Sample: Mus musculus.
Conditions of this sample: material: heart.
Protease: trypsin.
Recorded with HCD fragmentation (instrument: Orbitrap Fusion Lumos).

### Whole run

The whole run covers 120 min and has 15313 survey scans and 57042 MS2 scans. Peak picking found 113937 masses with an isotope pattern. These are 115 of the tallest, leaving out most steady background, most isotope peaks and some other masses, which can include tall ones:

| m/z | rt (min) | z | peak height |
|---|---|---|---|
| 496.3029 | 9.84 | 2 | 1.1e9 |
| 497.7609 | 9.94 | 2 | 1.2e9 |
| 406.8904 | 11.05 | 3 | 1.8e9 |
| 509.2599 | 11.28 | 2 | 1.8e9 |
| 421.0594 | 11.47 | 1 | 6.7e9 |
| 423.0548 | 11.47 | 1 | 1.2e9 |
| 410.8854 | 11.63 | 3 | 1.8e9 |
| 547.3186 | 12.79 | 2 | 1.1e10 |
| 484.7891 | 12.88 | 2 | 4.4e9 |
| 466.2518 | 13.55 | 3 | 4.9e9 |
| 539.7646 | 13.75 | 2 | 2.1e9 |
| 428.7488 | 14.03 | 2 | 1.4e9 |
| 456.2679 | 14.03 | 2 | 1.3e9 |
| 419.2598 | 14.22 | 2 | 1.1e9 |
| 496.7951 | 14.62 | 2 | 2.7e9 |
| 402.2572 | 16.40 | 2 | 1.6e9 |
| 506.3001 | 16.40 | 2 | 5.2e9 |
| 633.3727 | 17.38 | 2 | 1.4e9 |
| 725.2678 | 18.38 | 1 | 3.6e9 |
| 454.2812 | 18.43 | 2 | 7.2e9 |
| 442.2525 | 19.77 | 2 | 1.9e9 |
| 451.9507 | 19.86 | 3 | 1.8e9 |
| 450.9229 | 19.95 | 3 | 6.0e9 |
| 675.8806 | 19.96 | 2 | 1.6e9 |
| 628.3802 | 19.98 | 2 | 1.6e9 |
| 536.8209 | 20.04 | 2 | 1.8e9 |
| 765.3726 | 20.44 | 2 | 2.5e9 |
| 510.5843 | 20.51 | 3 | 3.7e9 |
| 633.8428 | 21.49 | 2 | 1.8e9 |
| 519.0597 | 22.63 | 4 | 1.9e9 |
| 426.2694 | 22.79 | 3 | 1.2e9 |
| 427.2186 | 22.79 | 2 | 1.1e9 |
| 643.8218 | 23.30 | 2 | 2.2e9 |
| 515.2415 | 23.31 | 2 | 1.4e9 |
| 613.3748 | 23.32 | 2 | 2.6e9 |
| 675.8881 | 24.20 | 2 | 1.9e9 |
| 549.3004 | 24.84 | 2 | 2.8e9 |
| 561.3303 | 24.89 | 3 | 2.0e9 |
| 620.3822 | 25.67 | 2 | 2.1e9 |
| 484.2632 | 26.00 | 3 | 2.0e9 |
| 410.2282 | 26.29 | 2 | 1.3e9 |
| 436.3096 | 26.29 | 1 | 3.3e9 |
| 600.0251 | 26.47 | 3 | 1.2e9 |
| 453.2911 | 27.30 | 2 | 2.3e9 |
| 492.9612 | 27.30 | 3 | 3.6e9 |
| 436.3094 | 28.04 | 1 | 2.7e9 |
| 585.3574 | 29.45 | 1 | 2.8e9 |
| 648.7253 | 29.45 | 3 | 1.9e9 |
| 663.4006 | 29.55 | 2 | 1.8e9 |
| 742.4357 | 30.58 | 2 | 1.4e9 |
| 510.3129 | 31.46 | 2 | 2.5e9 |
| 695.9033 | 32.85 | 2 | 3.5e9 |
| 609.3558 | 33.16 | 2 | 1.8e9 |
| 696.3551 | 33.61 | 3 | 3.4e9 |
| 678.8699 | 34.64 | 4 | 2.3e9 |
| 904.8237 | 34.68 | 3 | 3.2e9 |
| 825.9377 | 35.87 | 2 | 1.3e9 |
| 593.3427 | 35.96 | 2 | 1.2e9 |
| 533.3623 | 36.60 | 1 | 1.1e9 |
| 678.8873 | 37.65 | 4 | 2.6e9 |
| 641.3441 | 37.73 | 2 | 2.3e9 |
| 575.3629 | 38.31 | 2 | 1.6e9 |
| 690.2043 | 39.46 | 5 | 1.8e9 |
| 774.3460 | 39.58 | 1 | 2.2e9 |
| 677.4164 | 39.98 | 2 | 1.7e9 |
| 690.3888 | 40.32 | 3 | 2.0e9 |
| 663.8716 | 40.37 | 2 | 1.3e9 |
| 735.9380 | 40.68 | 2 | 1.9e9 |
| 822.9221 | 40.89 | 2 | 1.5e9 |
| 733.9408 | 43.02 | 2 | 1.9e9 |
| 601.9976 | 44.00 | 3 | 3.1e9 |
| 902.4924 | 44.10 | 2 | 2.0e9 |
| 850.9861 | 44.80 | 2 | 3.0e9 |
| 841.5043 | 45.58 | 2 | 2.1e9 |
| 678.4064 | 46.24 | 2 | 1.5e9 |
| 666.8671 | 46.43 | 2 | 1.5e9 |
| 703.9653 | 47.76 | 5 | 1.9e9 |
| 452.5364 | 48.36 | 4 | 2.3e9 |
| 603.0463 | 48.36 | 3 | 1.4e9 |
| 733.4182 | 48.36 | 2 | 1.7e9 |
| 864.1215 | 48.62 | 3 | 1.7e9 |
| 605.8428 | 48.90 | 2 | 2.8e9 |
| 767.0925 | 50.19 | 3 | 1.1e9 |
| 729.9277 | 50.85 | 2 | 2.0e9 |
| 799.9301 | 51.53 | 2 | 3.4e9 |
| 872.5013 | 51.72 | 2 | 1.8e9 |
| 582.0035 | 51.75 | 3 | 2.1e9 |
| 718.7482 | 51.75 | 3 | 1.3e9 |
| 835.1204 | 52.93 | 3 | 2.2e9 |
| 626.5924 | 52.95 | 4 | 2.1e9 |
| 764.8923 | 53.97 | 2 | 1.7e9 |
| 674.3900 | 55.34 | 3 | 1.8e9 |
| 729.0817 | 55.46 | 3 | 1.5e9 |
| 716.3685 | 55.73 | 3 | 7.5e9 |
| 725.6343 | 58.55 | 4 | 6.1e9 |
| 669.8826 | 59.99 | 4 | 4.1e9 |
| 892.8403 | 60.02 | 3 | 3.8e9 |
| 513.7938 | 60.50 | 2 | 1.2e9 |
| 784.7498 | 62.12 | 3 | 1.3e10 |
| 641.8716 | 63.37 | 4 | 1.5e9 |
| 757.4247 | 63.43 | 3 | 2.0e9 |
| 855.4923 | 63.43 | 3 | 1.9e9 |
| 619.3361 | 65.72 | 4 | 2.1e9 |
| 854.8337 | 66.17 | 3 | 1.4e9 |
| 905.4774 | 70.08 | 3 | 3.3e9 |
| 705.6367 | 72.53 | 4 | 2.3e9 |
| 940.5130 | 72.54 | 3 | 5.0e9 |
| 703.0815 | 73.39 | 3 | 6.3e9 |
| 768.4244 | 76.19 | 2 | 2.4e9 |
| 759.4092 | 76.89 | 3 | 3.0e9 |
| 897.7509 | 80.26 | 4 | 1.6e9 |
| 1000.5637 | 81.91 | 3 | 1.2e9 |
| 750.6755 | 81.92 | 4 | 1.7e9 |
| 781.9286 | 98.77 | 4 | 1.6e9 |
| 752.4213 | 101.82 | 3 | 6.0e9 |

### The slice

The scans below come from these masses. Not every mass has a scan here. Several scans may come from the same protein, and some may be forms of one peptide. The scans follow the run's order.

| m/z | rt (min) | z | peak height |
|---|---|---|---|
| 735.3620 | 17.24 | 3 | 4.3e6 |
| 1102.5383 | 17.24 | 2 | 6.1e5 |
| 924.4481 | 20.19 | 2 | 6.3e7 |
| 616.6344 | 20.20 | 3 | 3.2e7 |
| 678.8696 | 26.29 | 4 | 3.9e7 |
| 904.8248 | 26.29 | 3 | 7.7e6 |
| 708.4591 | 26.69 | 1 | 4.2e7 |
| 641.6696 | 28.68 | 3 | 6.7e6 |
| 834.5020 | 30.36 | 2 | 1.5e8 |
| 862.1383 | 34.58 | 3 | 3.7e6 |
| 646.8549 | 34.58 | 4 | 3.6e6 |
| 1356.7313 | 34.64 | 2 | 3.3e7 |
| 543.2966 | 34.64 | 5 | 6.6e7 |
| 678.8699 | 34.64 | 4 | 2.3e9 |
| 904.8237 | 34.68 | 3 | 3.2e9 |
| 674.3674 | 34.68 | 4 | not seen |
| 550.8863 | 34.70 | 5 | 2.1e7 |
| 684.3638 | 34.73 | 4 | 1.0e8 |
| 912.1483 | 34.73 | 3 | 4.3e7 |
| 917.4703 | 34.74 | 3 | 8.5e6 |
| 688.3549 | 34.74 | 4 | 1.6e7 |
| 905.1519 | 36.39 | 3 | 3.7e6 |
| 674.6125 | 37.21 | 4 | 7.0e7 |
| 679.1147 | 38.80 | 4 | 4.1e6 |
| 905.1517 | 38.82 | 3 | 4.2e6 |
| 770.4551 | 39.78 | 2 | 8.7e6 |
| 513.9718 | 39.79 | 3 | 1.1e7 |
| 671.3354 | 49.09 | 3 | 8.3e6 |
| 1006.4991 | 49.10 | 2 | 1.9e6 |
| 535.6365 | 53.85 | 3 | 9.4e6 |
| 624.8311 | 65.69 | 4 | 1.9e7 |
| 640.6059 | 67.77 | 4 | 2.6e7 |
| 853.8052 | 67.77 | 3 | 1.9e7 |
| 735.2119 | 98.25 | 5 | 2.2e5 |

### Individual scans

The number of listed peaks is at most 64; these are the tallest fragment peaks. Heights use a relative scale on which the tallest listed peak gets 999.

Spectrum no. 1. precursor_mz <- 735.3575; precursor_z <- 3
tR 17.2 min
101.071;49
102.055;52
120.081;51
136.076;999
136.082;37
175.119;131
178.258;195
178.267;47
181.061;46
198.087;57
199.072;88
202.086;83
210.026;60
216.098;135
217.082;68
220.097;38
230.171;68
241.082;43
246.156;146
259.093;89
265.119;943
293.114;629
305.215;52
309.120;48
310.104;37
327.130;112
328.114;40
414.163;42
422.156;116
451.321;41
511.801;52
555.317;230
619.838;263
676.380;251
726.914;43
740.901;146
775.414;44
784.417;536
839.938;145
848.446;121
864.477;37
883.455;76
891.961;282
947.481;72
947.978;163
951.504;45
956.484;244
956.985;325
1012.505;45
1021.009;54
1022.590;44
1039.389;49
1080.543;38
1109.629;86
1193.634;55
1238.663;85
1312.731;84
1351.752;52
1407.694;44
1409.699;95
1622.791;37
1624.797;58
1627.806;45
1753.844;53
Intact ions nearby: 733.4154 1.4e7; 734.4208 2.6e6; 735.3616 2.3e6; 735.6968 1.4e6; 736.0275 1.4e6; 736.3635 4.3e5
Candidates:
1. YEESQSELESSQK(+304.21)EAR [99%]
Explained peaks: 175.119 is y1; 246.156 is y2; 1022.590 is y6; 511.801 is y6 2+; 1109.629 is y7; 555.317 is y7 2+; 1238.663 is y8; 619.838 is y8 2+; 1351.752 is y9; 676.380 is y9 2+; 740.901 is y10 2+; 784.417 is y11 2+; 848.446 is y12 2+; 891.961 is y13 2+; 956.484 is y14 2+; 1021.009 is y15 2+; 293.114 is b2; 422.156 is b3; 775.414 is y11-H2O 2+; 839.938 is y12-NH3 2+; 883.455 is y13-NH3 2+; 947.481 is y14-H2O 2+; 947.978 is y14-NH3 2+; 265.119 is a2; 198.087 is internal-SQ-H2O; 199.072 is internal-ES-H2O; 216.098 is internal-SQ; 217.082 is internal-ES; 241.082 is internal-EE-H2O; 259.093 is internal-EE; 101.071 is imm Q; 102.055 is imm E; 136.076 is imm Y; 305.215 is whole tag; 956.985 is y14 2+ isotope

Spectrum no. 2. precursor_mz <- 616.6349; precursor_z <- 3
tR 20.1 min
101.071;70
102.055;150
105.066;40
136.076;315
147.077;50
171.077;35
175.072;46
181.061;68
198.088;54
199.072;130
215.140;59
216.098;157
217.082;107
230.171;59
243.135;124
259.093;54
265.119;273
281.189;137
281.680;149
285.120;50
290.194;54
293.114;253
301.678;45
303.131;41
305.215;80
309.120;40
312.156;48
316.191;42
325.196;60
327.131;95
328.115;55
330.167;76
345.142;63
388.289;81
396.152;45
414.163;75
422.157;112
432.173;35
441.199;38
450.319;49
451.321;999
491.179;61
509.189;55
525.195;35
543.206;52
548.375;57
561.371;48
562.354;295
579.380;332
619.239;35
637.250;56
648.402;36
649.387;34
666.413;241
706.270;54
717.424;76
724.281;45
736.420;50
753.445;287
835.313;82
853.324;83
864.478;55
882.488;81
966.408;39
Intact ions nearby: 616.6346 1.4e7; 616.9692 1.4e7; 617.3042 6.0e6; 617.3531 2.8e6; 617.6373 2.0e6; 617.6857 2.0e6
Against scan 1, this peptide measures about 356.17 Da lighter. The peaks in common include scan 1's b2 and b3. Shifted by that mass: scan 1's y6 to 666.413 (y3 here), y7 to 753.445 (y4 here), y8 to 882.488 (y5 here).
Candidates:
1. YEESQSELESSQK(+304.21) [99%]
Explained peaks: 451.321 is y1; 579.380 is y2; 290.194 is y2 2+; 666.413 is y3; 753.445 is y4; 882.488 is y5; 293.114 is b2; 422.157 is b3; 509.189 is b4; 637.250 is b5; 724.281 is b6; 853.324 is b7; 966.408 is b8; 561.371 is y2-H2O; 562.354 is y2-NH3; 281.680 is y2-NH3 2+; 648.402 is y3-H2O; 649.387 is y3-NH3; 325.196 is y3-NH3 2+; 736.420 is y4-NH3; 864.478 is y5-H2O; 491.179 is b4-H2O; 619.239 is b5-H2O; 706.270 is b6-H2O; 835.313 is b7-H2O; 265.119 is a2; 147.077 is internal-SS-CO; 175.072 is internal-SS; 198.088 is internal-SQ-H2O; 199.072 is internal-ES-H2O; 215.140 is internal-EL-CO; 216.098 is internal-SQ; 217.082 is internal-ES; 243.135 is internal-EL; 259.093 is internal-EE; 285.120 is internal-SQS-H2O; 303.131 is internal-SQS; 312.156 is internal-SEL-H2O; 327.131 is internal-ESQ-H2O; 330.167 is internal-SEL; 345.142 is internal-ESQ; 432.173 is internal-ESQS; 101.071 is imm Q; 102.055 is imm E; 136.076 is imm Y; 305.215 is whole tag

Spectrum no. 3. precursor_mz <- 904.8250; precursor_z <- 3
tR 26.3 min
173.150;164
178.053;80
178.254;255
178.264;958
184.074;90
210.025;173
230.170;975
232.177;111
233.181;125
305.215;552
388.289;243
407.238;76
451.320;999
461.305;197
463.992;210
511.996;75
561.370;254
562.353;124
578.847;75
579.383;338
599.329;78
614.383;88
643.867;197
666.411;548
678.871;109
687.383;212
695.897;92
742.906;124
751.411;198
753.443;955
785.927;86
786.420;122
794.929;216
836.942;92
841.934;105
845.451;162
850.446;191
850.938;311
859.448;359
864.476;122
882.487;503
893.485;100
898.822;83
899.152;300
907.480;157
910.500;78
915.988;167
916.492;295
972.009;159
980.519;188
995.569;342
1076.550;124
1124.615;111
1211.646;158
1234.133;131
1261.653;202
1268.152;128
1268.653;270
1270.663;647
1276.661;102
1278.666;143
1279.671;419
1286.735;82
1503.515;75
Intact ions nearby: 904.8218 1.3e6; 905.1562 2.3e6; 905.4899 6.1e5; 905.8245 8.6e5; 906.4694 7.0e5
Compared with scan 2, this peptide measures about 864.57 Da heavier. The peaks in common include scan 2's y1, y2, y3, y4 and y5. Shifted by that mass: scan 2's b3 to 1286.735 (b5 here).
Candidates:
1. (+304.21)-QK(+304.21)YEESQSELESSQK(+304.21) [99%]
Explained peaks: 451.320 is y1; 579.383 is y2; 666.411 is y3; 753.443 is y4; 882.487 is y5; 995.569 is y6; 1124.615 is y7; 1211.646 is y8; 1286.735 is b5; 643.867 is b5 2+; 687.383 is b6 2+; 751.411 is b7 2+; 794.929 is b8 2+; 859.448 is b9 2+; 915.988 is b10 2+; 980.519 is b11 2+; 561.370 is y2-H2O; 562.353 is y2-NH3; 864.476 is y5-H2O; 678.871 is b6-NH3 2+; 785.927 is b8-H2O 2+; 786.420 is b8-NH3 2+; 850.446 is b9-H2O 2+; 850.938 is b9-NH3 2+; 907.480 is b10-NH3 2+; 898.822 is precursor-H2O 3+; 899.152 is precursor-NH3 3+; 305.215 is whole tag; 916.492 is b10 2+ isotope

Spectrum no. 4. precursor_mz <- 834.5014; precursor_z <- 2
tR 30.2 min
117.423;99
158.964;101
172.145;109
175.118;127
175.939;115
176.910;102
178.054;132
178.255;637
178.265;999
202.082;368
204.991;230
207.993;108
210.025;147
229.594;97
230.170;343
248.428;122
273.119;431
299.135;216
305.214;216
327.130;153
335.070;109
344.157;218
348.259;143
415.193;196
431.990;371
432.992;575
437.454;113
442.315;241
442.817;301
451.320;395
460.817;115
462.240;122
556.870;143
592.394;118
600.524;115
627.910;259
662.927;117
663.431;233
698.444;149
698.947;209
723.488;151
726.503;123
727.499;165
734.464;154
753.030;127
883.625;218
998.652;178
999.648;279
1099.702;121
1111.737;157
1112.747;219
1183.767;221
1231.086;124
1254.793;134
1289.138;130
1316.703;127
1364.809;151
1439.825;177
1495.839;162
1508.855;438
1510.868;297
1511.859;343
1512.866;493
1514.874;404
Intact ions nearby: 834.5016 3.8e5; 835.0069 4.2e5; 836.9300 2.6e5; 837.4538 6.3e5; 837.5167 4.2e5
Candidates:
1. SNAAAAALDK(+304.21)K(+304.21) [99%]
Explained peaks: 451.320 is y1; 883.625 is y2; 998.652 is y3; 1111.737 is y4; 662.927 is y7 2+; 698.444 is y8 2+; 202.082 is b2; 273.119 is b3; 344.157 is b4; 415.193 is b5; 327.130 is b4-NH3; 305.214 is whole tag; 698.947 is y8 2+ isotope

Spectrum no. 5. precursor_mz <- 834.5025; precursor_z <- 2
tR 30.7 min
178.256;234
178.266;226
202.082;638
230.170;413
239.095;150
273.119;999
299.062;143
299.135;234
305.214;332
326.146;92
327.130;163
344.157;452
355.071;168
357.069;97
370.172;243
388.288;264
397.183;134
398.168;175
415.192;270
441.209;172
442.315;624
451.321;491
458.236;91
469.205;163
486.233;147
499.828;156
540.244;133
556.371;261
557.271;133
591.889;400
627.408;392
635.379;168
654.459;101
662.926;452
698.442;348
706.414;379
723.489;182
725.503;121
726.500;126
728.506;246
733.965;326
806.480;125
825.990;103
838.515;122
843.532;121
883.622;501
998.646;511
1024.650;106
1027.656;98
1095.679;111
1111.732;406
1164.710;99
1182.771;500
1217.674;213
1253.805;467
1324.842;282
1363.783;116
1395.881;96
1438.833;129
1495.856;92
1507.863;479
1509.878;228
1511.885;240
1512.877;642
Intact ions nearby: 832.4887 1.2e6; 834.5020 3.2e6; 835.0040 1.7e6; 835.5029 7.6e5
Same precursor as scan 4. Recurring here: scan 4's b4, b5, y1, y2, y3, y4, y7 2+ and y8 2+.
Candidates:
1. SNAAAAALDK(+304.21)K(+304.21) [99%]
Explained peaks: 451.321 is y1; 883.622 is y2; 998.646 is y3; 1111.732 is y4; 1182.771 is y5; 591.889 is y5 2+; 1253.805 is y6; 627.408 is y6 2+; 1324.842 is y7; 662.926 is y7 2+; 1395.881 is y8; 698.442 is y8 2+; 733.965 is y9 2+; 202.082 is b2; 273.119 is b3; 344.157 is b4; 415.192 is b5; 486.233 is b6; 557.271 is b7; 1217.674 is b10; 326.146 is b4-H2O; 327.130 is b4-NH3; 397.183 is b5-H2O; 398.168 is b5-NH3; 469.205 is b6-NH3; 540.244 is b7-NH3; 458.236 is a6; 825.990 is precursor-NH3 2+; 305.214 is whole tag

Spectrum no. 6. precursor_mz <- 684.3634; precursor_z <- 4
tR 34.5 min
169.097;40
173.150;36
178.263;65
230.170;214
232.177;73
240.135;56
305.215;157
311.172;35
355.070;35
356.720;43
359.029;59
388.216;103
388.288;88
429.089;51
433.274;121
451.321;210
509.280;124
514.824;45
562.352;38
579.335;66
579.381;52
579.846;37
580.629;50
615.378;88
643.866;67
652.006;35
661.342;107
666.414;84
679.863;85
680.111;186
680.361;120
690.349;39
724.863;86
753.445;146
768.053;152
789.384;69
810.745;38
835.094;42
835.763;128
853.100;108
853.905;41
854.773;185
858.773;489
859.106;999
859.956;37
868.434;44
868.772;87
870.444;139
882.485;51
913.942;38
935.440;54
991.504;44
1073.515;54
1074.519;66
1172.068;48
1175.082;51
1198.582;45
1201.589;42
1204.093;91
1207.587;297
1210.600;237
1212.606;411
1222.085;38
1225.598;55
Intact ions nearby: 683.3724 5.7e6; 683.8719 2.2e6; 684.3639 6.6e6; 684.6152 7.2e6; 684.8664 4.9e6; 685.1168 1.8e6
Against scan 3, the neutral mass is about 21.97 Da heavier. Shared peaks include that scan's b5 2+, y1, y2, y3, y4 and y5. Shifted by that mass, divided by the ion's charge: scan 3's b9 2+ to 870.444, b11 2+ to 991.504.
Candidates:
1. (+304.21)-QK(+304.21)YEESQSELESSQK(+304.21) with a sodium ion in place of a proton (+21.982 Da) (unlocalised) [90%]
Explained peaks: 451.321 is y1; 579.381 is y2; 666.414 is y3; 753.445 is y4; 882.485 is y5; 724.863 is y10 2+; 789.384 is y11 2+; 853.905 is y12 2+; 935.440 is y13 2+; 433.274 is b1; 514.824 is b3 2+; 643.866 is b5 2+; 870.444 is b9 2+; 991.504 is b11 2+; 562.352 is y2-NH3; 679.863 is precursor-H2O 4+; 680.111 is precursor-NH3 4+; 305.215 is whole tag; 680.361 is precursor-NH3 4+ isotope

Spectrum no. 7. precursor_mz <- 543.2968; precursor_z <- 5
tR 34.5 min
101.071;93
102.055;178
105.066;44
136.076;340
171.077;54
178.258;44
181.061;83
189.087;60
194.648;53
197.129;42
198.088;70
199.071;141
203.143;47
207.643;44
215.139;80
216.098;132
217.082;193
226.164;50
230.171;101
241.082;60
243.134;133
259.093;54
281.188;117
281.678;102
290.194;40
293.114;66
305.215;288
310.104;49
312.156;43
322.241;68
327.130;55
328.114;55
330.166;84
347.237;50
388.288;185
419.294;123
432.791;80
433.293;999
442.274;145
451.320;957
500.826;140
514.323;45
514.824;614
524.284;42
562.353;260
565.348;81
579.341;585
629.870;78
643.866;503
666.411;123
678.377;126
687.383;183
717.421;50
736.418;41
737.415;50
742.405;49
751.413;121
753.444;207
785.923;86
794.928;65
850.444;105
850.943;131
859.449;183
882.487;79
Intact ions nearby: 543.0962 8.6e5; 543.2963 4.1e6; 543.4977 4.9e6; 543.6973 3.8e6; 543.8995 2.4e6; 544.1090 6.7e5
The same neutral mass as scan 3, at another charge, but 8 min later. The peaks in common include scan 3's b6 2+, b7 2+, b8 2+, b9 2+, y1, y3, y4 and y5.
Candidates:
1. (+304.21)-QK(+304.21)YEESQSELESSQK(+304.21) [99%]
Explained peaks: 451.320 is y1; 226.164 is y1 2+; 290.194 is y2 2+; 666.411 is y3; 753.444 is y4; 882.487 is y5; 433.293 is b2 2+; 514.824 is b3 2+; 579.341 is b4 2+; 643.866 is b5 2+; 687.383 is b6 2+; 751.413 is b7 2+; 794.928 is b8 2+; 859.449 is b9 2+; 562.353 is y2-NH3; 281.678 is y2-NH3 2+; 736.418 is y4-NH3; 678.377 is b6-H2O 2+; 742.405 is b7-H2O 2+; 785.923 is b8-H2O 2+; 850.444 is b9-H2O 2+; 850.943 is b9-NH3 2+; 189.087 is internal-ES-CO; 198.088 is internal-SQ-H2O; 199.071 is internal-ES-H2O; 215.139 is internal-EL-CO; 216.098 is internal-SQ; 217.082 is internal-ES; 241.082 is internal-EE-H2O; 243.134 is internal-EL; 259.093 is internal-EE; 293.114 is internal-YE; 312.156 is internal-SEL-H2O; 330.166 is internal-SEL; 101.071 is imm Q; 102.055 is imm E; 136.076 is imm Y; 305.215 is whole tag

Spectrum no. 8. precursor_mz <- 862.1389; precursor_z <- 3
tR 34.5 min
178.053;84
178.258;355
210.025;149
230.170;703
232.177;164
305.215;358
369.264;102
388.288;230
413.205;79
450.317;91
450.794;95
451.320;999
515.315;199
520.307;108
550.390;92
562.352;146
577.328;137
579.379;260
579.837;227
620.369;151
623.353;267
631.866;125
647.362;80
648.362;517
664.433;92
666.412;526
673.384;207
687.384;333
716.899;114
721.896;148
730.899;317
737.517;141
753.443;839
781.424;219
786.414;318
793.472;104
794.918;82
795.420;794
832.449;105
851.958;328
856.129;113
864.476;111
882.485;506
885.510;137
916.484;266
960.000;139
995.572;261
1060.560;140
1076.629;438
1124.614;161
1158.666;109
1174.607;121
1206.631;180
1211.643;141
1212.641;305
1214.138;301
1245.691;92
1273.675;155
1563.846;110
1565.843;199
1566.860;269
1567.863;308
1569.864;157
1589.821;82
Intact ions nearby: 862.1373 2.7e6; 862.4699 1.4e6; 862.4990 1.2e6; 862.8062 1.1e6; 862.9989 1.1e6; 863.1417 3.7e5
Relative to scan 7, this peptide measures about 128.05 Da lighter. Shared peaks include that scan's y1, y3, y4 and y5. Moved by the same mass, divided by the ion's charge: that scan's b2 2+ to 369.264 (b1 2+ here), b3 2+ to 450.794 (b2 2+ here), b4 2+ to 515.315 (b3 2+ here), b5 2+ to 579.837 (b4 2+ here), b6 2+ to 623.353 (b5 2+ here).
Candidates:
1. (+304.21)-K(+304.21)YEESQSELESSQK(+304.21) [99%]
Explained peaks: 451.320 is y1; 579.379 is y2; 666.412 is y3; 753.443 is y4; 882.485 is y5; 995.572 is y6; 1124.614 is y7; 1211.643 is y8; 737.517 is b1; 369.264 is b1 2+; 450.794 is b2 2+; 515.315 is b3 2+; 1158.666 is b4; 579.837 is b4 2+; 1245.691 is b5; 623.353 is b5 2+; 687.384 is b6 2+; 730.899 is b7 2+; 1589.821 is b8; 795.420 is b8 2+; 851.958 is b9 2+; 916.484 is b10 2+; 960.000 is b11 2+; 562.352 is y2-NH3; 864.476 is y5-H2O; 721.896 is b7-H2O 2+; 786.414 is b8-H2O 2+; 856.129 is precursor-H2O 3+; 305.215 is whole tag

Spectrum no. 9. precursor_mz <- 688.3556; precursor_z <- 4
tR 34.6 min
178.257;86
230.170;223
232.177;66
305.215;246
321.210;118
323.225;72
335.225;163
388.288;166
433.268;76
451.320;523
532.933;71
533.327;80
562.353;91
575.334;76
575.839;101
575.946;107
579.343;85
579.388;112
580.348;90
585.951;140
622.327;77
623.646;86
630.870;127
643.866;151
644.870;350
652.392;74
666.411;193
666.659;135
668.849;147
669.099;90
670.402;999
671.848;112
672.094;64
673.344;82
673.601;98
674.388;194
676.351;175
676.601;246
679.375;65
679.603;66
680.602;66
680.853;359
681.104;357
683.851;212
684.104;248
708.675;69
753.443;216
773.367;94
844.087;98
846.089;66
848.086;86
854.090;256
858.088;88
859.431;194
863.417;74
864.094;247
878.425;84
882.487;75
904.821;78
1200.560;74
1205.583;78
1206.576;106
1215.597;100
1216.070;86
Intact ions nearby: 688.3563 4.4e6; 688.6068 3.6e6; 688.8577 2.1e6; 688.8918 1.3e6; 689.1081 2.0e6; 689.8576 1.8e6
Against scan 3, the neutral mass is about 37.94 Da heavier. The peaks in common include scan 3's b5 2+, y1, y3, y4 and y5. Moved by the same mass, divided by the ion's charge: that scan's b9 2+ to 878.425.
Candidates:
1. (+304.21)-QK(+304.21)YEESQSELESSQK(+304.21) plus a calcium ion in place of two protons (+37.947 Da), site not determined [90%]
Explained peaks: 451.320 is y1; 666.411 is y3; 753.443 is y4; 882.487 is y5; 433.268 is b1; 579.343 is b4 2+; 643.866 is b5 2+; 878.425 is b9 2+; 562.353 is y2-NH3; 683.851 is precursor-H2O 4+; 684.104 is precursor-NH3 4+; 305.215 is whole tag

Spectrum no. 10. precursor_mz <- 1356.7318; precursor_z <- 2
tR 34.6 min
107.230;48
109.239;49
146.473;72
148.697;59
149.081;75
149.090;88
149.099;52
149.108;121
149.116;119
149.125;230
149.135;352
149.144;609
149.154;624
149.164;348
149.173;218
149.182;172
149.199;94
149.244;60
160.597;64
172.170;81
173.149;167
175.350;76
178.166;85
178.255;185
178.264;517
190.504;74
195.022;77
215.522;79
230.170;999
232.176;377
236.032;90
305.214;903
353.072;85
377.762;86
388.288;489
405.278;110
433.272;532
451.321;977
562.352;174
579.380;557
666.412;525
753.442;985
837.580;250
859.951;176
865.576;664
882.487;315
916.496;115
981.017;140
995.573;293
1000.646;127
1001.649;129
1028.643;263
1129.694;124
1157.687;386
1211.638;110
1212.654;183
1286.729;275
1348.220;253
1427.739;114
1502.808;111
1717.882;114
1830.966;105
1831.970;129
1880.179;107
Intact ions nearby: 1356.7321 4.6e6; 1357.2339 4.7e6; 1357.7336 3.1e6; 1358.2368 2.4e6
The same neutral mass as scan 7, at another charge and at about the same time. The peaks in common include that scan's y1, y3, y4 and y5.
Candidates:
1. (+304.21)-QK(+304.21)YEESQSELESSQK(+304.21) [99%]
Explained peaks: 451.321 is y1; 579.380 is y2; 666.412 is y3; 753.442 is y4; 882.487 is y5; 995.573 is y6; 1211.638 is y8; 433.272 is b1; 865.576 is b2; 1028.643 is b3; 1157.687 is b4; 1286.729 is b5; 1717.882 is b9; 1830.966 is b10; 562.352 is y2-NH3; 405.278 is a1; 837.580 is a2; 1000.646 is a3; 1129.694 is a4; 1348.220 is precursor-NH3 2+; 305.214 is whole tag; 1001.649 is a3 isotope; 1831.970 is b10 isotope

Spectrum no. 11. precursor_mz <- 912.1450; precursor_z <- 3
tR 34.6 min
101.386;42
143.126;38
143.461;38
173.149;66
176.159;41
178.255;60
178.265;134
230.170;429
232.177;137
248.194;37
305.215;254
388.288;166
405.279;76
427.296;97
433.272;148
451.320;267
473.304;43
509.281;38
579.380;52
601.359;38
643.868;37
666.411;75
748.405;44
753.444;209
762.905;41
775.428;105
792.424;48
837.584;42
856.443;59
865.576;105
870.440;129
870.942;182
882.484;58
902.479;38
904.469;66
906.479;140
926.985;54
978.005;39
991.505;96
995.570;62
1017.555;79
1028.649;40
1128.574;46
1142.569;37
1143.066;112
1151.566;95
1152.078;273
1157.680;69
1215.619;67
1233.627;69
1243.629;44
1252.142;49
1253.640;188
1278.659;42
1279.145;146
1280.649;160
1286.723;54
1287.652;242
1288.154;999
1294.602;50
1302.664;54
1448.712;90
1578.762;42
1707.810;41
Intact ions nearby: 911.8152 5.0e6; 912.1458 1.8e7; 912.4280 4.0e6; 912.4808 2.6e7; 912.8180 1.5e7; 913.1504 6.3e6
The same neutral mass as scan 6, at another charge and at about the same time. Recurring here: scan 6's b5 2+, b9 2+, b11 2+, y1, y2, y3, y4 and y5.
Candidates:
1. (+304.21)-QK(+304.21)YEESQSELESSQK(+304.21) and a sodium ion in place of a proton (+21.982 Da), position not fixed by the fragments [90%]
Explained peaks: 451.320 is y1; 579.380 is y2; 666.411 is y3; 753.444 is y4; 882.484 is y5; 995.570 is y6; 1233.627 is y8; 1448.712 is y10; 433.272 is b1; 865.576 is b2; 1028.649 is b3; 1157.680 is b4; 1286.723 is b5; 643.868 is b5 2+; 870.440 is b9 2+; 926.985 is b10 2+; 991.505 is b11 2+; 1142.569 is b14 2+; 1128.574 is y7-H2O; 1215.619 is y8-H2O; 1143.066 is y14-NH3 2+; 405.279 is a1; 837.584 is a2; 906.479 is precursor-NH3 3+; 305.215 is whole tag; 870.942 is b9 2+ isotope

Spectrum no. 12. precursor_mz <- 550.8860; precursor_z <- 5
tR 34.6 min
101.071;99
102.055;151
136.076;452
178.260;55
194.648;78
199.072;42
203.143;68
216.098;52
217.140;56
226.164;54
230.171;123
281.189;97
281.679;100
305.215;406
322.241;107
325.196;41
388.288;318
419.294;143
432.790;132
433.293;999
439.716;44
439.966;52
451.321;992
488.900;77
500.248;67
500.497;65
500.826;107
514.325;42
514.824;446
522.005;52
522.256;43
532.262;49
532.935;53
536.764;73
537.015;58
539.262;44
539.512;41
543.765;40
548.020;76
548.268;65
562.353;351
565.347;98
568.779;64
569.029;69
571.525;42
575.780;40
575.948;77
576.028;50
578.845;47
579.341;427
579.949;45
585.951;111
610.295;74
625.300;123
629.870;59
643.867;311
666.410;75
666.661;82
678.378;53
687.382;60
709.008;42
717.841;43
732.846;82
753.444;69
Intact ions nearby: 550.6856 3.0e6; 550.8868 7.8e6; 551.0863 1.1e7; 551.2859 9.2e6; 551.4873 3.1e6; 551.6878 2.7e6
The same neutral mass as scan 9, at another charge and at about the same time. The peaks in common include scan 9's b4 2+, b5 2+, y1, y3 and y4.
Candidates:
1. (+304.21)-QK(+304.21)YEESQSELESSQK(+304.21) with a calcium ion in place of two protons (+37.947 Da); the site is not settled [90%]
Explained peaks: 451.321 is y1; 226.164 is y1 2+; 666.410 is y3; 753.444 is y4; 625.300 is y8 2+; 732.846 is y10 2+; 433.293 is b2 2+; 514.824 is b3 2+; 579.341 is b4 2+; 643.867 is b5 2+; 687.382 is b6 2+; 562.353 is y2-NH3; 281.679 is y2-NH3 2+; 325.196 is y3-NH3 2+; 678.378 is b6-H2O 2+; 216.098 is internal-SQ; 101.071 is imm Q; 102.055 is imm E; 136.076 is imm Y; 305.215 is whole tag

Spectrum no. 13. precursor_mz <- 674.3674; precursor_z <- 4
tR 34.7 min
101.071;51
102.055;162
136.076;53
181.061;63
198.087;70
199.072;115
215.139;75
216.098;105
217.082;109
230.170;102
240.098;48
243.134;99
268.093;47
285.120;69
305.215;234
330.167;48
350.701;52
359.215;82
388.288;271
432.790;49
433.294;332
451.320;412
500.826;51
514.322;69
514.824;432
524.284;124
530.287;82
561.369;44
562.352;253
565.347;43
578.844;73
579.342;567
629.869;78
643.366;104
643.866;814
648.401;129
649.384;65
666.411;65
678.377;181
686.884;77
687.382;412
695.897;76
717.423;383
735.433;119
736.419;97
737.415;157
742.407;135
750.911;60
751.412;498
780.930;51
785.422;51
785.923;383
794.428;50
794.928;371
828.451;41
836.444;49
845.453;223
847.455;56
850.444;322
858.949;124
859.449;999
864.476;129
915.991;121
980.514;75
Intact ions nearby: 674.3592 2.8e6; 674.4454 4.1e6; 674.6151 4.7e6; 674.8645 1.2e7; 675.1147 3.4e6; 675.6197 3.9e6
Against scan 7, this peptide measures about 18.01 Da lighter. Shared peaks include that scan's b4 2+, b5 2+, b6 2+, b7 2+, b8 2+, b9 2+, y1 and y3. Moved by the same mass: that scan's y4 to 735.433, y5 to 864.476.
Candidates:
1. (+304.21)-QK(+304.21)YEESQSELES(-18.01)SQK(+304.21) [60%]
2. (+304.21)-QK(+304.21)YEESQSELESS(-18.01)QK(+304.21) [20%]
3. (+304.21)-QK(+304.21)YEESQSELE(-18.01)SSQK(+304.21) [5%]
4. anything else [15%]
Explained peaks, assuming the first: 451.320 is y1; 666.411 is y3; 735.433 is y4; 864.476 is y5; 433.294 is b2 2+; 514.824 is b3 2+; 579.342 is b4 2+; 643.866 is b5 2+; 687.382 is b6 2+; 751.412 is b7 2+; 794.928 is b8 2+; 859.449 is b9 2+; 915.991 is b10 2+; 980.514 is b11 2+; 561.369 is y2-H2O; 562.352 is y2-NH3; 648.401 is y3-H2O; 649.384 is y3-NH3; 717.423 is y4-H2O; 359.215 is y4-H2O 2+; 847.455 is y5-NH3; 678.377 is b6-H2O 2+; 742.407 is b7-H2O 2+; 785.923 is b8-H2O 2+; 850.444 is b9-H2O 2+; 181.061 is internal-ES(-18.01)-H2O; 198.087 is internal-SQ-H2O; 199.072 is internal-ES(-18.01); 215.139 is internal-EL-CO; 216.098 is internal-SQ; 217.082 is internal-ES; 243.134 is internal-EL; 285.120 is internal-S(-18.01)SQ; 330.167 is internal-SEL; 101.071 is imm Q; 102.055 is imm E; 136.076 is imm Y; 305.215 is whole tag

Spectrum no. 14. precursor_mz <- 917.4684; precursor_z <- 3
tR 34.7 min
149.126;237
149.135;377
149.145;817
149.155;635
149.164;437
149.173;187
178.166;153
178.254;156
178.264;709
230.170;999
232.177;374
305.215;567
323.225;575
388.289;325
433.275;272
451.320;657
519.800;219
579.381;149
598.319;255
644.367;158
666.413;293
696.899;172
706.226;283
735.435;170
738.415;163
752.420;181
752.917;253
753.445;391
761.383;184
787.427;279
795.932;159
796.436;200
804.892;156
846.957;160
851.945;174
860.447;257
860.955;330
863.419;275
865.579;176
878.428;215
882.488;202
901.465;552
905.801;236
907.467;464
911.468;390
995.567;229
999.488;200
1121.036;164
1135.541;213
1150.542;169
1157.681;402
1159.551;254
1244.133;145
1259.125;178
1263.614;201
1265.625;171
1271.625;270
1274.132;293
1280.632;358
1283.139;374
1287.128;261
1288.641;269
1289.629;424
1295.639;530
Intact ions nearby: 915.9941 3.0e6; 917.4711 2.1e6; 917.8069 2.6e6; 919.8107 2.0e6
Same neutral mass as scan 9, at another charge and at about the same time. The peaks in common include that scan's b1, b9 2+, y1, y3, y4 and y5.
Candidates:
1. (+304.21)-QK(+304.21)YEESQSELESSQK(+304.21) and a calcium ion in place of two protons (+37.947 Da), position not fixed by the fragments [90%]
Explained peaks: 451.320 is y1; 579.381 is y2; 666.413 is y3; 753.445 is y4; 882.488 is y5; 995.567 is y6; 433.275 is b1; 865.579 is b2; 1157.681 is b4; 878.428 is b9 2+; 999.488 is b11 2+; 1150.542 is b14 2+; 735.435 is y4-H2O; 911.468 is precursor-H2O 3+; 305.215 is whole tag

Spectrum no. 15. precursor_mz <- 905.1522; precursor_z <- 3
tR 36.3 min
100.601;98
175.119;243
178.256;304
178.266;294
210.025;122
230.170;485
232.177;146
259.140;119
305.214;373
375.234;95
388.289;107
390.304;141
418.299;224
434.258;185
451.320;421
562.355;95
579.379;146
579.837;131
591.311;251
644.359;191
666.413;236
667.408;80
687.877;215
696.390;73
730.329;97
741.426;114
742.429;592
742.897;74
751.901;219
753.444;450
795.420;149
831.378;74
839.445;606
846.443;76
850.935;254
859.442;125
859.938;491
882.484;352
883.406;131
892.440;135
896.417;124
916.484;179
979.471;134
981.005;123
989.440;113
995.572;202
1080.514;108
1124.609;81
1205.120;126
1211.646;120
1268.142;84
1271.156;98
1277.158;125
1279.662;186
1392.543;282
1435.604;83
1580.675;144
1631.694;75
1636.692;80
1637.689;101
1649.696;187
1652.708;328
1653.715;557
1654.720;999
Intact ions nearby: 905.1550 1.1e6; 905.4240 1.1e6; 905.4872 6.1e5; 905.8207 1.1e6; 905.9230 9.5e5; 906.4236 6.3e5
Against scan 3, this peptide measures about 0.98 Da heavier. The peaks in common include that scan's y1, y2, y3, y4, y5, y6, y7 and y8. Shifted by that mass, divided by the ion's charge: that scan's b5 2+ to 644.359, b6 2+ to 687.877, b7 2+ to 751.901, b8 2+ to 795.420, b9 2+ to 859.938.
Candidates:
1. (+304.21)-Q(+0.98)K(+304.21)YEESQSELESSQK(+304.21) [99%]
Explained peaks: 451.320 is y1; 579.379 is y2; 666.413 is y3; 753.444 is y4; 882.484 is y5; 995.572 is y6; 1124.609 is y7; 1211.646 is y8; 434.258 is b1; 579.837 is b4 2+; 644.359 is b5 2+; 687.877 is b6 2+; 751.901 is b7 2+; 795.420 is b8 2+; 859.938 is b9 2+; 916.484 is b10 2+; 981.005 is b11 2+; 562.355 is y2-NH3; 742.897 is b7-H2O 2+; 850.935 is b9-H2O 2+; 305.214 is whole tag

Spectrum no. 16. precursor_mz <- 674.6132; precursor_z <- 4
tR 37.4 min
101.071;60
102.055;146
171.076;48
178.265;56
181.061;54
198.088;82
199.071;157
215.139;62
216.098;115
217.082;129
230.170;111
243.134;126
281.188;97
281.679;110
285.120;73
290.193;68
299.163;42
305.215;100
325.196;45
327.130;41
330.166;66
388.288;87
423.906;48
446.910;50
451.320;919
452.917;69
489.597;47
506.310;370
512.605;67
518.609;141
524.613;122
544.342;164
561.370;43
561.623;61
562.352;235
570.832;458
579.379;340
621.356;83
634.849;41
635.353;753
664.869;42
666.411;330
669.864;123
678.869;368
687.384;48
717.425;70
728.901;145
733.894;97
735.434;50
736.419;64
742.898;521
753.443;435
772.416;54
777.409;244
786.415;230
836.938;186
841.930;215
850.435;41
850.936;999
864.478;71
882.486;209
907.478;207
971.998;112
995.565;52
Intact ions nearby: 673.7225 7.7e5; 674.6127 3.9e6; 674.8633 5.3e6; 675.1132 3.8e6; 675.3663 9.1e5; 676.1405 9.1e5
Compared with scan 7, this peptide measures about 17.02 Da lighter. Shared peaks include scan 7's y1, y2 2+, y3, y4 and y5. Moved by the same mass, divided by the ion's charge: that scan's b3 2+ to 506.310, b4 2+ to 570.832, b5 2+ to 635.353, b6 2+ to 678.869, b7 2+ to 742.898.
Candidates:
1. (+304.21)-Q(-17.03)K(+304.21)YEESQSELESSQK(+304.21) [65%]
2. (+304.21)-K(+304.21)Q(-17.03)YEESQSELESSQK(+304.21) [5%]
3. anything else [30%]
Explained peaks, assuming the first: 451.320 is y1; 579.379 is y2; 290.193 is y2 2+; 666.411 is y3; 753.443 is y4; 882.486 is y5; 995.565 is y6; 506.310 is b3 2+; 570.832 is b4 2+; 635.353 is b5 2+; 678.869 is b6 2+; 742.898 is b7 2+; 786.415 is b8 2+; 850.936 is b9 2+; 907.478 is b10 2+; 971.998 is b11 2+; 561.370 is y2-H2O; 562.352 is y2-NH3; 281.679 is y2-NH3 2+; 325.196 is y3-NH3 2+; 735.434 is y4-H2O; 736.419 is y4-NH3; 864.478 is y5-H2O; 669.864 is b6-H2O 2+; 733.894 is b7-H2O 2+; 777.409 is b8-H2O 2+; 841.930 is b9-H2O 2+; 198.088 is internal-SQ-H2O; 199.071 is internal-ES-H2O; 215.139 is internal-EL-CO; 216.098 is internal-SQ; 217.082 is internal-ES; 243.134 is internal-EL; 330.166 is internal-SEL; 101.071 is imm Q; 102.055 is imm E; 305.215 is whole tag

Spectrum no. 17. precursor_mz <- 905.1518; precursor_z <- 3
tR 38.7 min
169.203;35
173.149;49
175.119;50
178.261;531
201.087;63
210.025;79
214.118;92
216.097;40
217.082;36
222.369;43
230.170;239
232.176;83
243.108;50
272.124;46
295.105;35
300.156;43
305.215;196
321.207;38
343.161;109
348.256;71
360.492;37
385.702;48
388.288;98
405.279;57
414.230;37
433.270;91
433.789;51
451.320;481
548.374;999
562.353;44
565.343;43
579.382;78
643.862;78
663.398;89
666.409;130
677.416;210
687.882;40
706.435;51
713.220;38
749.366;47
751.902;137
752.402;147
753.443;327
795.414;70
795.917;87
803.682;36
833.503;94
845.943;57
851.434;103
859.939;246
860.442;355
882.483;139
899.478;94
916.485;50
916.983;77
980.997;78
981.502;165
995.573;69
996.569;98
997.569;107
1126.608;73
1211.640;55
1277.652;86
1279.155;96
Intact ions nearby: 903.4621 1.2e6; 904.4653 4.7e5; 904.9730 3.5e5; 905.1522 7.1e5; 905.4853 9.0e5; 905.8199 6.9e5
Same precursor as scan 15, but 2 min later. A modification may sit on another residue here, which would move the fragments between the two sites. The peaks in common include scan 15's b11 2+, y1, y2, y3, y4, y5, y6 and y8.
Candidates:
1. (+304.21)-QK(+304.21)YEESQ(+0.98)SELESSQK(+304.21) [90%]
Explained peaks: 451.320 is y1; 579.382 is y2; 666.409 is y3; 753.443 is y4; 882.483 is y5; 995.573 is y6; 1211.640 is y8; 433.270 is b1; 643.862 is b5 2+; 751.902 is b7 2+; 795.414 is b8 2+; 859.939 is b9 2+; 916.485 is b10 2+; 980.997 is b11 2+; 562.353 is y2-NH3; 851.434 is b9-NH3 2+; 405.279 is a1; 899.478 is precursor-NH3 3+; 305.215 is whole tag; 752.402 is b7 2+ isotope; 795.917 is b8 2+ isotope; 860.442 is b9 2+ isotope; 916.983 is b10 2+ isotope; 981.502 is b11 2+ isotope

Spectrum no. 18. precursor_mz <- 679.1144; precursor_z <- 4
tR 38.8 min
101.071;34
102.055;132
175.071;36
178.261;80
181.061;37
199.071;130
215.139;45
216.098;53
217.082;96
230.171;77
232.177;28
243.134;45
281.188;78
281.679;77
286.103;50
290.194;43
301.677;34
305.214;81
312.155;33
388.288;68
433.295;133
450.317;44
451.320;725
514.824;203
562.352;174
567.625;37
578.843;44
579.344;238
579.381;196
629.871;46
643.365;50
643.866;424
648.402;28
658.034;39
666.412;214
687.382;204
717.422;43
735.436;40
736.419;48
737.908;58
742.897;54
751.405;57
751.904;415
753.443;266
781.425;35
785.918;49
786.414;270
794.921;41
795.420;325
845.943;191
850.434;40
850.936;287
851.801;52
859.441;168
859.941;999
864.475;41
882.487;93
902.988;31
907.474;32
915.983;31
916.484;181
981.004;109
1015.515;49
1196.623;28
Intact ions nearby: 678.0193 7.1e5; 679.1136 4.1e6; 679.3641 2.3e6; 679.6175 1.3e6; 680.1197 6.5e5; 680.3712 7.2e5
The same neutral mass as scan 17, in a different charge state and at about the same time. The peaks in common include that scan's b9 2+, b10 2+, b11 2+, y1, y2, y3, y4 and y5.
Candidates:
1. (+304.21)-QK(+304.21)YEESQ(+0.98)SELESSQK(+304.21) [98%]
Explained peaks: 451.320 is y1; 579.381 is y2; 290.194 is y2 2+; 666.412 is y3; 753.443 is y4; 882.487 is y5; 433.295 is b2 2+; 514.824 is b3 2+; 579.344 is b4 2+; 643.866 is b5 2+; 687.382 is b6 2+; 751.904 is b7 2+; 795.420 is b8 2+; 859.941 is b9 2+; 916.484 is b10 2+; 981.004 is b11 2+; 562.352 is y2-NH3; 281.679 is y2-NH3 2+; 648.402 is y3-H2O; 735.436 is y4-H2O; 736.419 is y4-NH3; 864.475 is y5-H2O; 742.897 is b7-H2O 2+; 786.414 is b8-H2O 2+; 850.936 is b9-H2O 2+; 907.474 is b10-H2O 2+; 1015.515 is b12-H2O 2+; 175.071 is internal-SS; 199.071 is internal-ES-H2O; 215.139 is internal-EL-CO; 216.098 is internal-SQ; 217.082 is internal-ES; 243.134 is internal-EL; 101.071 is imm Q; 102.055 is imm E; 305.214 is whole tag

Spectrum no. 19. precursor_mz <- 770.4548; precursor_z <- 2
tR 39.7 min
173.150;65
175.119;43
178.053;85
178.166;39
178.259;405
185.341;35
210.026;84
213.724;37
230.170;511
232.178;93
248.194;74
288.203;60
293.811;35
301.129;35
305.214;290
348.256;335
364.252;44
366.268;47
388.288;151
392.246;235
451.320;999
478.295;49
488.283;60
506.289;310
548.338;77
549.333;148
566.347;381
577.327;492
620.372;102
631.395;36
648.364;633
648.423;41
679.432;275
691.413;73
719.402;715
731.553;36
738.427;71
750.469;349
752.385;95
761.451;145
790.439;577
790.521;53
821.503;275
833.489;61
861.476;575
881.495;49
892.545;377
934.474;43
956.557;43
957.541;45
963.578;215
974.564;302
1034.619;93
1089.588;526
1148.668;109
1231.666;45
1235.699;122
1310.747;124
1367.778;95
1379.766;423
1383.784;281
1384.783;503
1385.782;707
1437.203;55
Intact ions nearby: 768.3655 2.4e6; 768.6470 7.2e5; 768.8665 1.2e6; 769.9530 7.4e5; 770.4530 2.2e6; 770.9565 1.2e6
Candidates:
1. (+304.21)-SNAAAAALDK(+304.21) [99%]
Explained peaks: 451.320 is y1; 566.347 is y2; 679.432 is y3; 750.469 is y4; 821.503 is y5; 892.545 is y6; 963.578 is y7; 1034.619 is y8; 1148.668 is y9; 392.246 is b1; 506.289 is b2; 577.327 is b3; 648.364 is b4; 719.402 is b5; 790.439 is b6; 861.476 is b7; 974.564 is b8; 1089.588 is b9; 548.338 is y2-H2O; 488.283 is b2-H2O; 956.557 is b8-H2O; 957.541 is b8-NH3; 364.252 is a1; 478.295 is a2; 549.333 is a3; 620.372 is a4; 761.451 is precursor-H2O 2+; 305.214 is whole tag

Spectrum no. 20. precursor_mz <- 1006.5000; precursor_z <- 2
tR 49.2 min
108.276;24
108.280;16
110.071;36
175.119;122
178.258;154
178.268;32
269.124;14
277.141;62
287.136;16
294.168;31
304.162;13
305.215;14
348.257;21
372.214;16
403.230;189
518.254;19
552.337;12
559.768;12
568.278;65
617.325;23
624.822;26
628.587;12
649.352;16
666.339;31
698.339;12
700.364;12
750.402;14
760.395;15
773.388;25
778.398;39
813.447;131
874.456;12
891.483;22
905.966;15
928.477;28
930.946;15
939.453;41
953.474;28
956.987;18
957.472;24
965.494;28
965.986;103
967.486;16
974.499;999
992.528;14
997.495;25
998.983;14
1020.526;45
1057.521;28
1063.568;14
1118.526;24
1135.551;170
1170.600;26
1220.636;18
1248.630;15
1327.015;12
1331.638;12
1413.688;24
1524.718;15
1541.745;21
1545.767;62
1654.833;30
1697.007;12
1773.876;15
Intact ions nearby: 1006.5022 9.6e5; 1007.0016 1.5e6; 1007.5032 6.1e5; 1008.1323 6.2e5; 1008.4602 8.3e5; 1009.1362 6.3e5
Candidates:
1. HRLQNEIEDLM(+15.99)VDVER [99%]
Explained peaks: 175.119 is y1; 304.162 is y2; 403.230 is y3; 518.254 is y4; 617.325 is y5; 294.168 is b2; 649.352 is b5; 778.398 is b6; 891.483 is b7; 1020.526 is b8; 1135.551 is b9; 568.278 is b9 2+; 1248.630 is b10; 624.822 is b10 2+; 698.339 is b11 2+; 287.136 is y2-NH3; 700.364 is y6-CH4SO; 813.447 is y7-CH4SO; 928.477 is y8-CH4SO; 1057.521 is y9-CH4SO; 1170.600 is y10-CH4SO; 1413.688 is y12-CH4SO; 1541.745 is y13-CH4SO; 1654.833 is y14-CH4SO; 277.141 is b2-NH3; 874.456 is b7-NH3; 1118.526 is b9-NH3; 559.768 is b9-NH3 2+; 1545.767 is b13-CH4SO; 1773.876 is b15-CH4SO; 750.402 is a6; 992.528 is a8; 1220.636 is a10; 974.499 is precursor-CH4SO 2+; 997.495 is precursor-H2O 2+; 110.071 is imm H

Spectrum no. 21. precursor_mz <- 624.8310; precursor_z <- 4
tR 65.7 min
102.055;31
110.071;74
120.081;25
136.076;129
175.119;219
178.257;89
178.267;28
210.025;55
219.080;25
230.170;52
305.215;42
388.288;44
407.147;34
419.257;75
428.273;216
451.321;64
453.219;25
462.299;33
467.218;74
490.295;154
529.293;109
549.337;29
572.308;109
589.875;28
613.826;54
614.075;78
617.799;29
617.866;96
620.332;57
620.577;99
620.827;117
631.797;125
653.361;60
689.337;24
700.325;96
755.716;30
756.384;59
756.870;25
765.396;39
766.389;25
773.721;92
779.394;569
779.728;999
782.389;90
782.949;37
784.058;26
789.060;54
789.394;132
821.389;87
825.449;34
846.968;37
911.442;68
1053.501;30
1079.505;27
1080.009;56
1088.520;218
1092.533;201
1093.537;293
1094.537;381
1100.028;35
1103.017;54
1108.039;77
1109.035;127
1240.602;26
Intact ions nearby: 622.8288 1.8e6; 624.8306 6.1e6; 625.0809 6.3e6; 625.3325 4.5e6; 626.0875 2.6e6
Candidates: no reliable match

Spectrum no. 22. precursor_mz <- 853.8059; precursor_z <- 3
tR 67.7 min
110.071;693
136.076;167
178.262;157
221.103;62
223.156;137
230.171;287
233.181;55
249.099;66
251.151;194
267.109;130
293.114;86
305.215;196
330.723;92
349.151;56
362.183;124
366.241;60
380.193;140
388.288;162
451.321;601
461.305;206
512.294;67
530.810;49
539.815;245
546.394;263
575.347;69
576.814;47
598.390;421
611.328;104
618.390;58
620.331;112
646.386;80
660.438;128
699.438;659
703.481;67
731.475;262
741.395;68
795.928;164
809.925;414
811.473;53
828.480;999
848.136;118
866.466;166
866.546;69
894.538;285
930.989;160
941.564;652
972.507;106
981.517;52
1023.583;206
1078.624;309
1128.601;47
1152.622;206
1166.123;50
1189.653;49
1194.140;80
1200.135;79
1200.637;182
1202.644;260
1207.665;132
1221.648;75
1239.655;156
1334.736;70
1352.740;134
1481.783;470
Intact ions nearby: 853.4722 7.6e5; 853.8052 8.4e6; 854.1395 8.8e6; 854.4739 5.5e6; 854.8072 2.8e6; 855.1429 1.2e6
Candidates:
1. LK(+304.21)NAYEESLEHLETFK(+304.21) [98%]
Explained peaks: 451.321 is y1; 598.390 is y2; 699.438 is y3; 828.480 is y4; 941.564 is y5; 1078.624 is y6; 539.815 is y6 2+; 1207.665 is y7; 546.394 is b2; 660.438 is b3; 330.723 is b3 2+; 731.475 is b4; 366.241 is b4 2+; 894.538 is b5; 1023.583 is b6; 512.294 is b6 2+; 1152.622 is b7; 576.814 is b7 2+; 1239.655 is b8; 620.331 is b8 2+; 1352.740 is b9; 1481.783 is b10; 741.395 is b10 2+; 809.925 is b11 2+; 866.466 is b12 2+; 930.989 is b13 2+; 981.517 is b14 2+; 530.810 is y6-H2O 2+; 1189.653 is y7-H2O; 1221.648 is b8-H2O; 611.328 is b8-H2O 2+; 1334.736 is b9-H2O; 972.507 is b14-H2O 2+; 703.481 is a4; 866.546 is a5; 848.136 is precursor-NH3 3+; 223.156 is internal-HL-CO; 249.099 is internal-EH-H2O; 251.151 is internal-HL; 267.109 is internal-EH; 293.114 is internal-YE; 349.151 is internal-NAY; 362.183 is internal-LEH-H2O; 380.193 is internal-LEH; 618.390 is internal-K(+304.21)NA; 110.071 is imm H; 136.076 is imm Y; 305.215 is whole tag

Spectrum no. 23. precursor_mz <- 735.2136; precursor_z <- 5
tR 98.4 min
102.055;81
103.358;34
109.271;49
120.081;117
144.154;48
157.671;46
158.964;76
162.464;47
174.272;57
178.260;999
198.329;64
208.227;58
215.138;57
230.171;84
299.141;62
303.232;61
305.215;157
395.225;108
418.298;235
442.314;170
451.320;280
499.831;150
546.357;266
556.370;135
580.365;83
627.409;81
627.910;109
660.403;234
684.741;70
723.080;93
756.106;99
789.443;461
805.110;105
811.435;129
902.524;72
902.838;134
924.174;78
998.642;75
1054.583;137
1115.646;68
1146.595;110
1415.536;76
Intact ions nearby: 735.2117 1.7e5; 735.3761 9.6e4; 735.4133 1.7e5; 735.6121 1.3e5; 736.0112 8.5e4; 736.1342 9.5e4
Relative to scan 5, the neutral mass is about 2004.04 Da heavier. Shared peaks include scan 5's y1, y3 and y6 2+.
Candidates:
1. (+304.21)-LQNEIEDLM(+15.99)VDVERSNAAAAALDK(+304.21)K(+304.21) [90%]
Explained peaks: 451.320 is y1; 442.314 is y2 2+; 998.642 is y3; 499.831 is y3 2+; 556.370 is y4 2+; 627.409 is y6 2+; 684.741 is y14 3+; 723.080 is y15 3+; 756.106 is y16 3+; 805.110 is y17 3+; 924.174 is y20 3+; 418.298 is b1; 546.357 is b2; 660.403 is b3; 789.443 is b4; 902.524 is b5; 1146.595 is b7; 102.055 is imm E; 305.215 is whole tag; 627.910 is y6 2+ isotope

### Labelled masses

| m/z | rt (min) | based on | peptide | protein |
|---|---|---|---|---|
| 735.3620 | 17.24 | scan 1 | YEESQSELESSQK(+304.21)EAR | Myh6 (or a close relative) |
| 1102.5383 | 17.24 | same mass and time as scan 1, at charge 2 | YEESQSELESSQK(+304.21)EAR | Myh6 (or a close relative) |
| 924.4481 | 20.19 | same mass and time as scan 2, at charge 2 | YEESQSELESSQK(+304.21) | Myh6 (or a close relative) |
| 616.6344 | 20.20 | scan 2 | YEESQSELESSQK(+304.21) | Myh6 (or a close relative) |
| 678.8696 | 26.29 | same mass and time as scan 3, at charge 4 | (+304.21)-QK(+304.21)YEESQSELESSQK(+304.21) | Myh6 (or a close relative) |
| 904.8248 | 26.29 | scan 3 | (+304.21)-QK(+304.21)YEESQSELESSQK(+304.21) | Myh6 (or a close relative) |
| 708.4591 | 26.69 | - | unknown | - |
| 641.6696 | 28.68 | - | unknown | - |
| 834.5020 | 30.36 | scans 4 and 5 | SNAAAAALDK(+304.21)K(+304.21) | Myh6 (or a close relative) |
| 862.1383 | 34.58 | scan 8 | (+304.21)-K(+304.21)YEESQSELESSQK(+304.21) | Myh6 (or a close relative) |
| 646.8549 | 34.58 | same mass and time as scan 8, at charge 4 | (+304.21)-K(+304.21)YEESQSELESSQK(+304.21) | Myh6 (or a close relative) |
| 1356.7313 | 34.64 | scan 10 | (+304.21)-QK(+304.21)YEESQSELESSQK(+304.21) | Myh6 (or a close relative) |
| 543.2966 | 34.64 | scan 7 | (+304.21)-QK(+304.21)YEESQSELESSQK(+304.21) | Myh6 (or a close relative) |
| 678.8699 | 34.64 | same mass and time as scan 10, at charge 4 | (+304.21)-QK(+304.21)YEESQSELESSQK(+304.21) | Myh6 (or a close relative) |
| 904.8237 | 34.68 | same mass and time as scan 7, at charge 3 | (+304.21)-QK(+304.21)YEESQSELESSQK(+304.21) | Myh6 (or a close relative) |
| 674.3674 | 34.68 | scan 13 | (+304.21)-QK(+304.21)YEESQSELES(-18.01)SQK(+304.21) (site uncertain) | Myh6 (or a close relative) |
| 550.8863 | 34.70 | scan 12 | (+304.21)-QK(+304.21)YEESQSELESSQK(+304.21) with a calcium ion in place of two protons (+37.947 Da) (unlocalised) | Myh6 (or a close relative) |
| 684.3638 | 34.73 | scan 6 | (+304.21)-QK(+304.21)YEESQSELESSQK(+304.21) with a sodium ion in place of a proton (+21.982 Da) (unlocalised) | Myh6 (or a close relative) |
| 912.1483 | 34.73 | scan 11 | (+304.21)-QK(+304.21)YEESQSELESSQK(+304.21) and a sodium ion in place of a proton (+21.982 Da), position not fixed by the fragments | Myh6 (or a close relative) |
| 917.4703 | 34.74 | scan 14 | (+304.21)-QK(+304.21)YEESQSELESSQK(+304.21) with a calcium ion in place of two protons (+37.947 Da) (unlocalised) | Myh6 (or a close relative) |
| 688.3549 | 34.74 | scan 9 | (+304.21)-QK(+304.21)YEESQSELESSQK(+304.21) and a calcium ion in place of two protons (+37.947 Da), position not fixed by the fragments | Myh6 (or a close relative) |
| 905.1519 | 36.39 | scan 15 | (+304.21)-Q(+0.98)K(+304.21)YEESQSELESSQK(+304.21) | Myh6 (or a close relative) |
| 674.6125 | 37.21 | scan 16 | (+304.21)-Q(-17.03)K(+304.21)YEESQSELESSQK(+304.21) (uncertain) | Myh6 (or a close relative), if the peptide is right |
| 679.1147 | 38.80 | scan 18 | (+304.21)-QK(+304.21)YEESQ(+0.98)SELESSQK(+304.21) | Myh6 (or a close relative) |
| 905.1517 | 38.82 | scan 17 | (+304.21)-QK(+304.21)YEESQ(+0.98)SELESSQK(+304.21) | Myh6 (or a close relative) |
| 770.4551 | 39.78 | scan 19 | (+304.21)-SNAAAAALDK(+304.21) | Myh6 (or a close relative) |
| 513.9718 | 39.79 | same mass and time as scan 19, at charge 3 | (+304.21)-SNAAAAALDK(+304.21) | Myh6 (or a close relative) |
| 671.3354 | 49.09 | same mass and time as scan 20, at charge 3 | HRLQNEIEDLM(+15.99)VDVER | Myh6 (or a close relative) |
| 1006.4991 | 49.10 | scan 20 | HRLQNEIEDLM(+15.99)VDVER | Myh6 (or a close relative) |
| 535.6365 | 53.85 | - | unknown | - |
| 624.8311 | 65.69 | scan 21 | unknown | - |
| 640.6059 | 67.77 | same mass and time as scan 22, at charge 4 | LK(+304.21)NAYEESLEHLETFK(+304.21) | Myh6 (or a close relative) |
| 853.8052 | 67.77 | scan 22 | LK(+304.21)NAYEESLEHLETFK(+304.21) | Myh6 (or a close relative) |
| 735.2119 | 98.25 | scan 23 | (+304.21)-LQNEIEDLM(+15.99)VDVERSNAAAAALDK(+304.21)K(+304.21) | Myh6 (or a close relative) |

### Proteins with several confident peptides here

- Scans 1, 2, 3, 4, 5, 6, 7, 8, 9, 10, 11, 12, 13, 14, 15, 17, 18, 19, 20, 22 and 23: 9 peptides of Myosin-6 (Myh6, Q02566). These scans cover residues 1421-1447, 1460-1477 and 1486-1501 of its 1938 residues. Each could also come from a close relative. Scan 16 may belong here too.